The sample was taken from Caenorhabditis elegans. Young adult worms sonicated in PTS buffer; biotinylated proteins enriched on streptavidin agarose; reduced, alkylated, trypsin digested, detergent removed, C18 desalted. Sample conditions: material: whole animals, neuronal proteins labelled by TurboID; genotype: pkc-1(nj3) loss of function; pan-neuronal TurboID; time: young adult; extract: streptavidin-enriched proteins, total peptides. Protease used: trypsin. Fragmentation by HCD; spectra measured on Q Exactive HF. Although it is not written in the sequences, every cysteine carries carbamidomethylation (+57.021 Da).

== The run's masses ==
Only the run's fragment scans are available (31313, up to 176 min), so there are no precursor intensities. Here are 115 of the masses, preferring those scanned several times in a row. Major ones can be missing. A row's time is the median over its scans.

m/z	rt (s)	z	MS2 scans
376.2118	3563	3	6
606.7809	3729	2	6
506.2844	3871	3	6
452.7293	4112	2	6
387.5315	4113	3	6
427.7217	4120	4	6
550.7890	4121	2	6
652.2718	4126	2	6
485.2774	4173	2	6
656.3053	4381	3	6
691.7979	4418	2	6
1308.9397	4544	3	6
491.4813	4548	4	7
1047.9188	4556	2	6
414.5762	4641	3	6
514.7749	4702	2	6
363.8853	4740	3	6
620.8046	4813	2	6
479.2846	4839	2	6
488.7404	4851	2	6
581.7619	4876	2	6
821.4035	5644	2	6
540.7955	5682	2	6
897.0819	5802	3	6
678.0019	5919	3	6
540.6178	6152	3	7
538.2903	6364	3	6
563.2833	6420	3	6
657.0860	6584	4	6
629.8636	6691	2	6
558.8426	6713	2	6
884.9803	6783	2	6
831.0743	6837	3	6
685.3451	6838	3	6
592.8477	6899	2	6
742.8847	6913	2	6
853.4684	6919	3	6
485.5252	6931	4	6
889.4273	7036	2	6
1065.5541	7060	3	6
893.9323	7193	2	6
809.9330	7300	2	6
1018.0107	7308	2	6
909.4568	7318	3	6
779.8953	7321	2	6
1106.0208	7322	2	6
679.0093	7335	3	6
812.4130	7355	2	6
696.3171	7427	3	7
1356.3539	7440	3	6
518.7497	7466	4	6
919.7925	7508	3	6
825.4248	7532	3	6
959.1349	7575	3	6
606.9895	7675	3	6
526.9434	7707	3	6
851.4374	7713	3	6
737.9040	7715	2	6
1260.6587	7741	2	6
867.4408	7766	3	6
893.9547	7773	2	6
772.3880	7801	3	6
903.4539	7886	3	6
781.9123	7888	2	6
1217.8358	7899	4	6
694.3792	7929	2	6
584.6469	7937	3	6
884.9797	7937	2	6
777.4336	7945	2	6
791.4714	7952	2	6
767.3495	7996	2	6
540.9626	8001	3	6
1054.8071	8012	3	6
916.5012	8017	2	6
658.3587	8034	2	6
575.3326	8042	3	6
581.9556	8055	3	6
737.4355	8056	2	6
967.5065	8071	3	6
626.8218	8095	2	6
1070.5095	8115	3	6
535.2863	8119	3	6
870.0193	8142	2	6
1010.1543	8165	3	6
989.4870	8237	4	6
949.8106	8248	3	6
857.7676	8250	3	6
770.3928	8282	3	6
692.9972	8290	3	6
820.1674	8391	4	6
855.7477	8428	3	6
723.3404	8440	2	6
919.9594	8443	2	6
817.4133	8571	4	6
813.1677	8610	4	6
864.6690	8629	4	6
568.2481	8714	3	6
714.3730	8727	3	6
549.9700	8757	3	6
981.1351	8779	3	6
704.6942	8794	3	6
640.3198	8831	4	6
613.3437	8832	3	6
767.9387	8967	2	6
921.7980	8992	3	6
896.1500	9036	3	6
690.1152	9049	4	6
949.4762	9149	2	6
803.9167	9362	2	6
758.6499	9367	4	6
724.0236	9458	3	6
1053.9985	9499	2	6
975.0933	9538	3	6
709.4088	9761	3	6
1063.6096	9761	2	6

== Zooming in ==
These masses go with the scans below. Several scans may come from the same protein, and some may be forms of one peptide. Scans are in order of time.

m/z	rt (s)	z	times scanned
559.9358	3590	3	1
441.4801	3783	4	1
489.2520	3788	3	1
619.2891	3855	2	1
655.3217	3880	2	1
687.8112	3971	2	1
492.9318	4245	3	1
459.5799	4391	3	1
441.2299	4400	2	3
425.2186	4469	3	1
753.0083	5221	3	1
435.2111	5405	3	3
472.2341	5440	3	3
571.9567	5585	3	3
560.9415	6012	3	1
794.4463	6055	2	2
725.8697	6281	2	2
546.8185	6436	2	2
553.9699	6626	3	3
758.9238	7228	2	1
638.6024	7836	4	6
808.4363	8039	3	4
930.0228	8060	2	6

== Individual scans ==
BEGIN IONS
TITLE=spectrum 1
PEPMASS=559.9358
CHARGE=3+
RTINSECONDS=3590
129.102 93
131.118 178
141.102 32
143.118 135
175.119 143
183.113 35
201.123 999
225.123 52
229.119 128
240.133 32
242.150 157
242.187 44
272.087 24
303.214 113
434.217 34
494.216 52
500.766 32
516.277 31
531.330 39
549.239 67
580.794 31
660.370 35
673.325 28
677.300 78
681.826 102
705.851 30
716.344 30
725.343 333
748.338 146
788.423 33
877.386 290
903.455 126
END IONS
Best match: DLSSDEKDQEVEKR
Est. probability: 99%
Other contenders: n/a
Source protein: Protein PAT1 homolog 1 (patr-1, Q20374)
Interpreted peaks: 175.119 y1, 201.123 a2, 229.119 b2, 303.214 y2, 516.277 y8²⁺, 531.330 y4, 580.794 y9²⁺, 660.370 y5, 681.826 y11²⁺, 716.344 y12-H2O²⁺, 725.343 y12²⁺, 788.423 y6, 903.455 y7

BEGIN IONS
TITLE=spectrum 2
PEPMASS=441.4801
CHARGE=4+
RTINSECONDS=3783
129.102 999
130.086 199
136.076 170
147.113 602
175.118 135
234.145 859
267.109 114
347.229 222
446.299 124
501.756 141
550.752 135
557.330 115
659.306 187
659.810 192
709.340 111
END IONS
Best match: KEVLEHEHDAEVISK
Est. probability: 90%
Other contenders: n/a
Source protein: Probable mitochondrial pyruvate carrier 1 (mpc-1, Q21828)
Interpreted peaks: 129.102 y1-H2O, 130.086 y1-NH3, 147.113 y1, 234.145 y2, 267.109 int EH, 347.229 y3, 446.299 y4, 501.756 b8²⁺, 550.752 b9-NH3²⁺, 557.330 y5-H2O, 659.306 b11²⁺, 659.810 b11²⁺+i

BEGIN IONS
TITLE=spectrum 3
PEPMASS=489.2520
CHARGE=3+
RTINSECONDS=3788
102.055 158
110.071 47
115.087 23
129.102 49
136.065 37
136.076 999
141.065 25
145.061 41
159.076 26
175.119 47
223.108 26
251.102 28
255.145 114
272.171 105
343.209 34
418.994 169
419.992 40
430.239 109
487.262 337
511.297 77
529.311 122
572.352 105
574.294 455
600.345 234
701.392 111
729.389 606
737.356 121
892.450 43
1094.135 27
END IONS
Best match: RLATSAEYSGSAPR
Est. probability: 99%
Other contenders: n/a
Source protein: Protein cab-1 (cab-1, Q93249)
Interpreted peaks: 102.055 imm. E, 136.076 imm. Y, 141.065 int SA-H2O, 145.061 int SG, 159.076 int SA, 175.119 y1, 223.108 int YS-CO, 251.102 int YS, 255.145 y2-NH3, 272.171 y2, 343.209 y3, 430.239 y4, 487.262 y5, 511.297 b5-H2O, 529.311 b5, 572.352 a6, 574.294 y6, 600.345 b6, 701.392 a7, 729.389 b7, 737.356 y7, 892.450 b8

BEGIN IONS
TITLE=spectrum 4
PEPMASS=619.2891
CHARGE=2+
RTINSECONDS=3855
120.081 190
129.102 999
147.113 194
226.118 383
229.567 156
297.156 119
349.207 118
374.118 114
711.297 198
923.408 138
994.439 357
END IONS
Best match: DKASDAWDTTK
Est. probability: 90%
Other contenders: n/a
Interpreted peaks: 129.102 y1-H2O, 147.113 y1, 226.118 b2-H2O, 297.156 b3-H2O, 349.207 y3, 923.408 y8, 994.439 y9

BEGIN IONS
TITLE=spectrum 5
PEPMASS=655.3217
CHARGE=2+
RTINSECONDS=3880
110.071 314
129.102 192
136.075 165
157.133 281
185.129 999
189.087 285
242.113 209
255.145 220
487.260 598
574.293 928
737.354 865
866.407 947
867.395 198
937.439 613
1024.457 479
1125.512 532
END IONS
Compared with scan 3, the neutral mass is about 156.11 Da lighter. Shared peaks include scan 3's y5, y6 and y7.
Best match: LATSAEYSGSAPR
Est. probability: 99%
Other contenders: n/a
Source protein: Protein cab-1 (cab-1, Q93249)
Interpreted peaks: 136.075 imm. Y, 157.133 a2, 185.129 b2, 189.087 int TS, 255.145 y2-NH3, 487.260 y5, 574.293 y6, 737.354 y7, 866.407 y8, 937.439 y9, 1024.457 y10, 1125.512 y11

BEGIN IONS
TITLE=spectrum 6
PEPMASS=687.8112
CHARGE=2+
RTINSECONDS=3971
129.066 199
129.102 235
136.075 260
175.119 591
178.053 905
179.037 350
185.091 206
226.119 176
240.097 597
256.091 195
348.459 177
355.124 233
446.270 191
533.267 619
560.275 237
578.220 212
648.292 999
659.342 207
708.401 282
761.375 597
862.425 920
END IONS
Best match: (pyro)-QQDGTTLDQTER
Est. probability: 99%
Other contenders: n/a
Source protein: Single-stranded DNA-binding protein, mitochondrial (mtss-1, P34496)
Interpreted peaks: 175.119 y1, 240.097 b2, 355.124 b3, 533.267 y4, 648.292 y5, 761.375 y6, 862.425 y7

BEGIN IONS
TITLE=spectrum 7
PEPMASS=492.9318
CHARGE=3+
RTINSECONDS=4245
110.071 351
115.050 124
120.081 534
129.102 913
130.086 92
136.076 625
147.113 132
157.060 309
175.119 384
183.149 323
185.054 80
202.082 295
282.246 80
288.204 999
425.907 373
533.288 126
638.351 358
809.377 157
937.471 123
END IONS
Best match: SNPIKKGDSFDIR
Est. probability: 99%
Other contenders: n/a
Source protein: 32 kDa beta-galactoside-binding lectin (lec-1, P36573)
Interpreted peaks: 120.081 imm. F, 175.119 y1, 185.054 b2-NH3, 202.082 b2, 288.204 y2, 425.907 y11³⁺, 533.288 y9²⁺, 638.351 y11²⁺, 809.377 y7, 937.471 y8

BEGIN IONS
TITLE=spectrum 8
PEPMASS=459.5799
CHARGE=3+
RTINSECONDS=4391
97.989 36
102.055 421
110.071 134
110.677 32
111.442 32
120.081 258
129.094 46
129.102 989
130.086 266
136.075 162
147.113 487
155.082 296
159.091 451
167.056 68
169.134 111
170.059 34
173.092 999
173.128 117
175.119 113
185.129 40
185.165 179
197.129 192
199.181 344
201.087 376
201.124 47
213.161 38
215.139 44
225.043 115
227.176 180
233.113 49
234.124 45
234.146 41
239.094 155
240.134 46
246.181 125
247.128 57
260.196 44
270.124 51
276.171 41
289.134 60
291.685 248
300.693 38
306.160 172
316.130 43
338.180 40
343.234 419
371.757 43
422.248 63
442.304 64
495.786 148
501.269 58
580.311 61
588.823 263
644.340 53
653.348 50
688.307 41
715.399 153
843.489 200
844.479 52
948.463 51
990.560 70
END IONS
Best match: AEWFKDEKPVK
Est. probability: 99%
Other contenders: n/a
Source protein: Ig-like domain-containing protein (zig-12, Q21465)
Interpreted peaks: 102.055 imm. E, 120.081 imm. F, 129.102 y1-H2O, 130.086 y1-NH3, 147.113 y1, 159.091 imm. W, 169.134 int PV-CO, 173.092 a2, 197.129 int PV, 201.087 b2, 246.181 y2, 276.171 int FK, 291.685 y5-H2O²⁺, 300.693 y5²⁺, 316.130 int EW, 343.234 y3, 422.248 y7²⁺, 495.786 y8²⁺, 501.269 int KDEK, 580.311 y9-NH3²⁺, 588.823 y9²⁺, 644.340 y10-H2O²⁺, 653.348 y10²⁺, 715.399 y6, 843.489 y7, 990.560 y8

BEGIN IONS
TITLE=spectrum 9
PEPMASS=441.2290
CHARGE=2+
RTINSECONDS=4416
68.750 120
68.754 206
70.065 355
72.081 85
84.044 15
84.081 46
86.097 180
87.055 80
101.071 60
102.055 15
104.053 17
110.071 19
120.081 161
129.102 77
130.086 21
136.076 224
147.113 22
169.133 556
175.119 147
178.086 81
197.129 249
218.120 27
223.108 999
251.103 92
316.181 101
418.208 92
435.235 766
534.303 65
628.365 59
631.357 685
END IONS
Best match: SYPVPYR
Est. probability: 99%
Other contenders: n/a
Source protein: 32 kDa beta-galactoside-binding lectin (lec-1, P36573)
Interpreted peaks: 70.065 imm. P, 72.081 imm. V, 136.076 imm. Y, 169.133 int PV-CO, 175.119 y1, 197.129 int PV, 223.108 a2, 251.103 b2, 316.181 y5²⁺, 418.208 y3-NH3, 435.235 y3, 534.303 y4, 631.357 y5

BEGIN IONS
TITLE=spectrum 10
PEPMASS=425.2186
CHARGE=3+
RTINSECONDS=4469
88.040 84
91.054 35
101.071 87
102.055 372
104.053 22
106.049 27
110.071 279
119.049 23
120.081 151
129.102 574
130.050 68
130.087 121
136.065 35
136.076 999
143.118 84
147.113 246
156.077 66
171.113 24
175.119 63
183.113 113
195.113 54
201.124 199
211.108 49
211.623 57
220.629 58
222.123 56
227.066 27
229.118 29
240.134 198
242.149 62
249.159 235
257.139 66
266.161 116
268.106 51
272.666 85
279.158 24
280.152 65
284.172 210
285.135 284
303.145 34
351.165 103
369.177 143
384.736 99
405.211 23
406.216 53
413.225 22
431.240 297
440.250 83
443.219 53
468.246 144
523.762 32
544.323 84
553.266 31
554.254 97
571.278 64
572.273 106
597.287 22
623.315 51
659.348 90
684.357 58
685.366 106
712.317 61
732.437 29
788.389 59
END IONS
Best match: EKEVEDIFHK
Est. probability: 99%
Other contenders: n/a
Source protein: Probable splicing factor, arginine/serine-rich 3 (rsp-3, Q9NEW6)
Interpreted peaks: 88.040 imm. D, 102.055 a1, 110.071 imm. H, 120.081 imm. F, 129.102 y1-H2O, 130.087 y1-NH3, 147.113 y1, 240.134 b2-H2O, 266.161 y2-H2O, 272.666 y4²⁺, 284.172 y2, 369.177 b3-H2O, 431.240 y3, 468.246 b4-H2O, 544.323 y4, 597.287 b5-H2O, 659.348 y5, 712.317 b6-H2O, 788.389 y6

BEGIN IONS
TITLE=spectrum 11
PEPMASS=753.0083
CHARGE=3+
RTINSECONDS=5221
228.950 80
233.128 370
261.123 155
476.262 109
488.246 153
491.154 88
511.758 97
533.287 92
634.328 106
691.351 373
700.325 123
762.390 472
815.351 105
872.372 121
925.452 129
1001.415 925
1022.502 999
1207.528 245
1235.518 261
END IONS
Best match: RTETPDDGEYAPYAGTGPGFR
Est. probability: 99%
Other contenders: n/a
Source protein: Protein cab-1 (cab-1, Q93249)
Interpreted peaks: 233.128 int PY-CO, 261.123 int PY, 476.262 y4, 488.246 b4, 511.758 y10²⁺, 533.287 y5, 634.328 y6, 691.351 y7, 700.325 b6, 762.390 y8, 815.351 b7, 872.372 b8, 925.452 y9, 1001.415 b9, 1022.502 y10, 1207.528 a11, 1235.518 b11

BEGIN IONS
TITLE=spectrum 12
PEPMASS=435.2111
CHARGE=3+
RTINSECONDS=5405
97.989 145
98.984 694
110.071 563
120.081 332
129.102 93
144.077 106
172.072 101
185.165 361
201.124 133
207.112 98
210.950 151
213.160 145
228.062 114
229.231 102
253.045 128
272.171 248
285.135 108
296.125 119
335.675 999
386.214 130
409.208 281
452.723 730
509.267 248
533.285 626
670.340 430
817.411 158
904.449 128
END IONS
Best match: NGDISFHFNPR
Est. probability: 99%
Other contenders: n/a
Source protein: 32 kDa beta-galactoside-binding lectin (lec-1, P36573)
Interpreted peaks: 110.071 imm. H, 120.081 imm. F, 144.077 a2, 172.072 b2, 201.124 int IS, 272.171 y2, 285.135 int FH, 335.675 y5²⁺, 386.214 y3, 409.208 y6²⁺, 452.723 y7²⁺, 509.267 y8²⁺, 533.285 y4, 670.340 y5, 817.411 y6, 904.449 y7

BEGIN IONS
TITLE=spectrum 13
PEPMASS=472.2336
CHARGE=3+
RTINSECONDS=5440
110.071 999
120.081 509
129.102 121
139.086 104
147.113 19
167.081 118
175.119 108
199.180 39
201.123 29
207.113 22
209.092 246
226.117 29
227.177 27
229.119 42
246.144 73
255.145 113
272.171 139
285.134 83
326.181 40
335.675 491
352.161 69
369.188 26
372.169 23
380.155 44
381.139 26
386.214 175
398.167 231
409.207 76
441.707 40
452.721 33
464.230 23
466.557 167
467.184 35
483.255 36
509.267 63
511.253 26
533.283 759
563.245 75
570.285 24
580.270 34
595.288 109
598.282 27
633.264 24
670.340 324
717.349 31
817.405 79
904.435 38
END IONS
Relative to scan 12, the neutral mass is about 111.07 Da heavier. Shared peaks include scan 12's y4, y5, y5²⁺, y6, y6²⁺, y7, y7²⁺ and y8²⁺.
Best match: KN(-nh3)GDISFHFNPR
Est. probability: 75%
Other contenders: none of these - 25%
Source protein: 32 kDa beta-galactoside-binding lectin (lec-1, P36573), if the peptide is right
Interpreted peaks: 110.071 imm. H, 120.081 imm. F, 175.119 y1, 201.123 int IS, 209.092 b2-NH3, 226.117 b2, 229.119 int DI, 255.145 a3, 272.171 y2, 285.134 int FH, 335.675 y5²⁺, 369.188 y3-NH3, 372.169 int SFH, 380.155 b4-H2O, 381.139 b4-NH3, 386.214 y3, 398.167 b4, 409.207 y6²⁺, 441.707 b8²⁺, 452.721 y7²⁺, 466.557 precursor-NH3³⁺, 483.255 a5, 509.267 y8²⁺, 511.253 b5, 533.283 y4, 570.285 a6, 580.270 b6-H2O, 595.288 y10²⁺, 598.282 b6, 670.340 y5, 817.405 y6, 904.435 y7

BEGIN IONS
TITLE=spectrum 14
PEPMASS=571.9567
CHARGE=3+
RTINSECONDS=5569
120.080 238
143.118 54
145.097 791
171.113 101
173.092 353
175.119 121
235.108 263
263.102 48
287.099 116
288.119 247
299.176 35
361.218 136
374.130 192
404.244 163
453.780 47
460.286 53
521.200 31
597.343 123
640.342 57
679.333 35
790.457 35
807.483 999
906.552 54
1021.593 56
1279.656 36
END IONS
Best match: TADFSGNDVPLHVSVR
Est. probability: 99%
Other contenders: n/a
Source protein: 32 kDa beta-galactoside-binding lectin (lec-1, P36573)
Interpreted peaks: 120.080 imm. F, 145.097 a2, 173.092 b2, 175.119 y1, 235.108 int FS, 263.102 int DF, 287.099 int GND, 288.119 b3, 299.176 y5²⁺, 361.218 y3, 374.130 int SGND, 404.244 y7²⁺, 453.780 y8²⁺, 460.286 y4, 597.343 y5, 640.342 y12²⁺, 790.457 y7-NH3, 807.483 y7, 906.552 y8, 1021.593 y9, 1279.656 y12

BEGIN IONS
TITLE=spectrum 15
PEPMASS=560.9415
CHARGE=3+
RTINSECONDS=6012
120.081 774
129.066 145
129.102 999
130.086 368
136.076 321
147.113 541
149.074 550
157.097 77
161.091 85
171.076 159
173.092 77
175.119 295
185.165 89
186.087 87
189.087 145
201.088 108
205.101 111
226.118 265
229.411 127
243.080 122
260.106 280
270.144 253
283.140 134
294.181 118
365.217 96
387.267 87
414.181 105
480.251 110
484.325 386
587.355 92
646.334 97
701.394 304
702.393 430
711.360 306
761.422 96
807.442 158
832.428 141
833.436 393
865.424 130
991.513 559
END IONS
Best match: MQMGNKPDSLVDAFK
Est. probability: 90%
Other contenders: n/a
Source protein: Protein PAT1 homolog 1 (patr-1, Q20374)
Interpreted peaks: 120.081 imm. F, 129.102 y1-H2O, 130.086 y1-NH3, 147.113 y1, 243.080 b2-NH3, 260.106 b2, 294.181 y2, 365.217 y3, 480.251 y4, 711.360 y13²⁺, 761.422 y7-H2O, 991.513 y9

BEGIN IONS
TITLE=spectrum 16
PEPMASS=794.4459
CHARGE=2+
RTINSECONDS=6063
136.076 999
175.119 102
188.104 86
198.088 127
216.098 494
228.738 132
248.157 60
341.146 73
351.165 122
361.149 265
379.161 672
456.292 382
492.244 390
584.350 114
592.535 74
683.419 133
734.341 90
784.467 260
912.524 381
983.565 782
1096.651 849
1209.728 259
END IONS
Best match: NTYIIAQTVQPLAR
Est. probability: 99%
Other contenders: n/a
Source protein: Single-stranded DNA-binding protein, mitochondrial (mtss-1, P34496)
Interpreted peaks: 136.076 imm. Y, 175.119 y1, 188.104 a2, 198.088 b2-H2O, 216.098 b2, 351.165 a3, 361.149 b3-H2O, 379.161 b3, 456.292 y4, 492.244 b4, 584.350 y5, 683.419 y6, 784.467 y7, 912.524 y8, 983.565 y9, 1096.651 y10, 1209.728 y11

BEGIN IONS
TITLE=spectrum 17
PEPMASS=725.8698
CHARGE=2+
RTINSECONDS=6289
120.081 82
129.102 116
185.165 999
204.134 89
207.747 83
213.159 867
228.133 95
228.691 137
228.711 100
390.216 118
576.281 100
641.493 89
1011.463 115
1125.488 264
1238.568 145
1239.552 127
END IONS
Best match: IVLNSFSNGEWGK
Est. probability: 99%
Other contenders: n/a
Source protein: 32 kDa beta-galactoside-binding lectin (lec-1, P36573)
Interpreted peaks: 120.081 imm. F, 129.102 y1-H2O, 185.165 a2, 204.134 y2, 213.159 b2, 228.133 int LN, 390.216 y3, 576.281 y5, 1011.463 y9, 1125.488 y10, 1238.568 y11

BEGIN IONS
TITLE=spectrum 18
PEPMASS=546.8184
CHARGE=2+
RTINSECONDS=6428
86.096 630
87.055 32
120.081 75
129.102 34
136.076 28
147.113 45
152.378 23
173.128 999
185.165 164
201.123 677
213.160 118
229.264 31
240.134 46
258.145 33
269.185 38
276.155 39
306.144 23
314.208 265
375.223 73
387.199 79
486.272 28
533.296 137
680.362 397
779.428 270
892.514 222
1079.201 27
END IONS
Best match: SLLVFGTVEK
Est. probability: 99%
Other contenders: n/a
Source protein: 32 kDa beta-galactoside-binding lectin (lec-1, P36573)
Interpreted peaks: 86.096 imm. L/I, 120.081 imm. F, 129.102 y1-H2O, 147.113 y1, 173.128 a2, 185.165 int LV-CO, 201.123 b2, 213.160 int LV, 258.145 y2-H2O, 276.155 y2, 306.144 int FGT, 314.208 b3, 375.223 y3, 533.296 y5, 680.362 y6, 779.428 y7, 892.514 y8

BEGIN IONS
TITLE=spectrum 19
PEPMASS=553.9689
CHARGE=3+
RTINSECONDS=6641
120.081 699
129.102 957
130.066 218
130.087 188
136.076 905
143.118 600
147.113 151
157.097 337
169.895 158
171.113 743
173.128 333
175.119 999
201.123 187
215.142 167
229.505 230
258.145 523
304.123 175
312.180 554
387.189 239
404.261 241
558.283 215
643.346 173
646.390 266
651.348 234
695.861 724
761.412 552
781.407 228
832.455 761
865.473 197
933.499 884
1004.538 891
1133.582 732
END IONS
Best match: VGLSGLEATADEITKR
Est. probability: 99%
Other contenders: n/a
Source protein: Dehydrogenase/reductase SDR family member 1 (dhs-9, Q9N538)
Interpreted peaks: 129.102 a2, 143.118 int GL-CO, 157.097 b2, 171.113 int GL, 173.128 int LS-CO, 175.119 y1, 201.123 int LS, 258.145 int GLS, 387.189 int SGLE, 404.261 y3, 558.283 y10-H2O²⁺, 643.346 y12-H2O²⁺, 646.390 y5, 695.861 y13²⁺, 761.412 y6, 832.455 y7, 933.499 y8, 1004.538 y9, 1133.582 y10

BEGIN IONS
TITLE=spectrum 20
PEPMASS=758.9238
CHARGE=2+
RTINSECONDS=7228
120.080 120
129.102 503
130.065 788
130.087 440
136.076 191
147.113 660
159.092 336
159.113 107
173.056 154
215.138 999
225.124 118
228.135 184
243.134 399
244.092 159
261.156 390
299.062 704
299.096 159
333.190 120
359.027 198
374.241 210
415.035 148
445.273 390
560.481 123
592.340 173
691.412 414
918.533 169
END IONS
Best match: ELLNENIVFAINK
Est. probability: 99%
Other contenders: n/a
Source protein: Stomatin-like protein stl-1 (stl-1, H2FLJ1)
Interpreted peaks: 120.080 imm. F, 129.102 y1-H2O, 130.087 y1-NH3, 147.113 y1, 215.138 a2, 225.124 b2-H2O, 228.135 int LN, 243.134 b2, 244.092 int NE, 261.156 y2, 374.241 y3, 445.273 y4, 592.340 y5, 691.412 y6, 918.533 y8

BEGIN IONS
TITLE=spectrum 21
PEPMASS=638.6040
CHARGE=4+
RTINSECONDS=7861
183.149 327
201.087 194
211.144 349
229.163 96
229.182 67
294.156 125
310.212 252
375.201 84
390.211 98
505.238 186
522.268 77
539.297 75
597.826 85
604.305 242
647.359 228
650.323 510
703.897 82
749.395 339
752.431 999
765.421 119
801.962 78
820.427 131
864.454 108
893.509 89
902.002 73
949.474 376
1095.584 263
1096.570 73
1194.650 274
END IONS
Best match: GHVIDQVAEVPLVVSDKVESFRK
Est. probability: 99%
Other contenders: n/a
Source protein: Large ribosomal subunit protein uL4 (rpl-4, O02056)
Interpreted peaks: 183.149 int PL-CO, 201.087 int AE, 211.144 int PL, 294.156 b3, 310.212 int VPL, 375.201 b7²⁺, 522.268 b5, 539.297 y9-H2O²⁺, 597.826 y10²⁺, 647.359 y11²⁺, 650.323 b6, 703.897 y12²⁺, 749.395 b7, 752.431 y13²⁺, 765.421 y6, 801.962 y14²⁺, 820.427 b8, 893.509 y7, 902.002 y16²⁺, 949.474 b9, 1095.584 y9, 1194.650 y10

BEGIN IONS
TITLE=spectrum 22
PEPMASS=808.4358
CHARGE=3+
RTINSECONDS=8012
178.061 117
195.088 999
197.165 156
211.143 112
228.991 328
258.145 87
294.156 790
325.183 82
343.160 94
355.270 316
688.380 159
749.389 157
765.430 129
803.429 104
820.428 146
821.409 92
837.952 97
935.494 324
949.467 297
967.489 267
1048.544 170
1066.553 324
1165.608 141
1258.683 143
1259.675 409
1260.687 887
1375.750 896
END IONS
Relative to scan 21, this peptide measures about 128.10 Da lighter. Shared peaks include scan 21's b3, b7, b8 and b9. Moved by the same mass, divided by the ion's charge: that scan's y9 to 967.489 (y8 here), y10 to 1066.553 (y9 here), y13²⁺ to 688.380 (y12²⁺ here), y16²⁺ to 837.952 (y15²⁺ here).
Best match: GHVIDQVAEVPLVVSDKVESFR
Est. probability: 90%
Other contenders: n/a
Source protein: Large ribosomal subunit protein uL4 (rpl-4, O02056)
Interpreted peaks: 195.088 b2, 211.143 int PL, 294.156 b3, 343.160 int DQV, 688.380 y12²⁺, 749.389 b7, 765.430 y6, 820.428 b8, 837.952 y15²⁺, 949.467 b9, 967.489 y8, 1048.544 b10, 1066.553 y9, 1165.608 y10, 1258.683 b12, 1260.687 y11-H2O, 1375.750 y12

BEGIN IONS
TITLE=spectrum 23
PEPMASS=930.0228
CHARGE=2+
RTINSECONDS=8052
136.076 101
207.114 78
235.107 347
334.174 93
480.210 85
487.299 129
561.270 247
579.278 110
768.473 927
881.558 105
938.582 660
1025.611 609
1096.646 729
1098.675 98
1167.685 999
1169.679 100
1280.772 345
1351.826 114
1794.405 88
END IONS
Best match: YAVSSAIAASGIPALLQAR
Est. probability: 99%
Other contenders: n/a
Source protein: Large ribosomal subunit protein uL4 (rpl-4, O02056)
Interpreted peaks: 136.076 imm. Y, 207.114 a2, 235.107 b2, 334.174 b3, 487.299 y4, 561.270 b6-H2O, 579.278 b6, 768.473 y7, 881.558 y8, 938.582 y9, 1025.611 y10, 1096.646 y11, 1167.685 y12, 1280.772 y13

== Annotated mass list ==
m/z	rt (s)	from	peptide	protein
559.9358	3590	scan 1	DLSSDEKDQEVEKR	patr-1
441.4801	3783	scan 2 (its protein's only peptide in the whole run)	KEVLEHEHDAEVISK	mpc-1 (rests on one peptide)
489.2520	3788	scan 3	RLATSAEYSGSAPR	cab-1
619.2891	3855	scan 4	DKASDAWDTTK	-
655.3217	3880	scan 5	LATSAEYSGSAPR	cab-1
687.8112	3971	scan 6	(pyro)-QQDGTTLDQTER	mtss-1
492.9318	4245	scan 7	SNPIKKGDSFDIR	lec-1
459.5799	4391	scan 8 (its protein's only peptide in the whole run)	AEWFKDEKPVK	zig-12 (rests on one peptide)
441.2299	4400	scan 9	SYPVPYR	lec-1
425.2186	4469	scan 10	EKEVEDIFHK	rsp-3
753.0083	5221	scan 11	RTETPDDGEYAPYAGTGPGFR	cab-1
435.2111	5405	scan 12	NGDISFHFNPR	lec-1
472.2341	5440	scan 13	KN(-nh3)GDISFHFNPR (uncertain)	lec-1, if the peptide is right
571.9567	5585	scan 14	TADFSGNDVPLHVSVR	lec-1
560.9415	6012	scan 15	MQMGNKPDSLVDAFK	patr-1
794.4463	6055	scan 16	NTYIIAQTVQPLAR	mtss-1
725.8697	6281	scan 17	IVLNSFSNGEWGK	lec-1
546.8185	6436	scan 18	SLLVFGTVEK	lec-1
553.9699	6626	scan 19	VGLSGLEATADEITKR	dhs-9
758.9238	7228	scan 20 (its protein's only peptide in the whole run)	ELLNENIVFAINK	stl-1 (rests on one peptide)
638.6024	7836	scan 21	GHVIDQVAEVPLVVSDKVESFRK	rpl-4
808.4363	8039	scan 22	GHVIDQVAEVPLVVSDKVESFR	rpl-4
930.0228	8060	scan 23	YAVSSAIAASGIPALLQAR	rpl-4

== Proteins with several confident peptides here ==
- Scans 1 and 15: 2 peptides of Protein PAT1 homolog 1 (patr-1, Q20374). These scans cover residues 193-207 and 638-651 of its 833 residues.
- Scans 3, 5 and 11: 3 peptides of Protein cab-1 (cab-1, Q93249). These scans cover residues 281-294 and 329-349 of its 425 residues.
- Scans 6 and 16: 2 peptides of Single-stranded DNA-binding protein, mitochondrial (mtss-1, P34496). These scans cover residues 91-102 and 148-161 of its 170 residues.
- Scans 7, 9, 12, 14, 17 and 18: 6 peptides of 32 kDa beta-galactoside-binding lectin (lec-1, P36573). These scans cover residues 8-14, 48-63, 69-81, 86-98, 165-174 and 187-197 of its 279 residues. Scan 13 may belong here too.
- Scans 21, 22 and 23: 3 peptides of Large ribosomal subunit protein uL4 (rpl-4, O02056). These scans cover residues 121-162 of its 345 residues.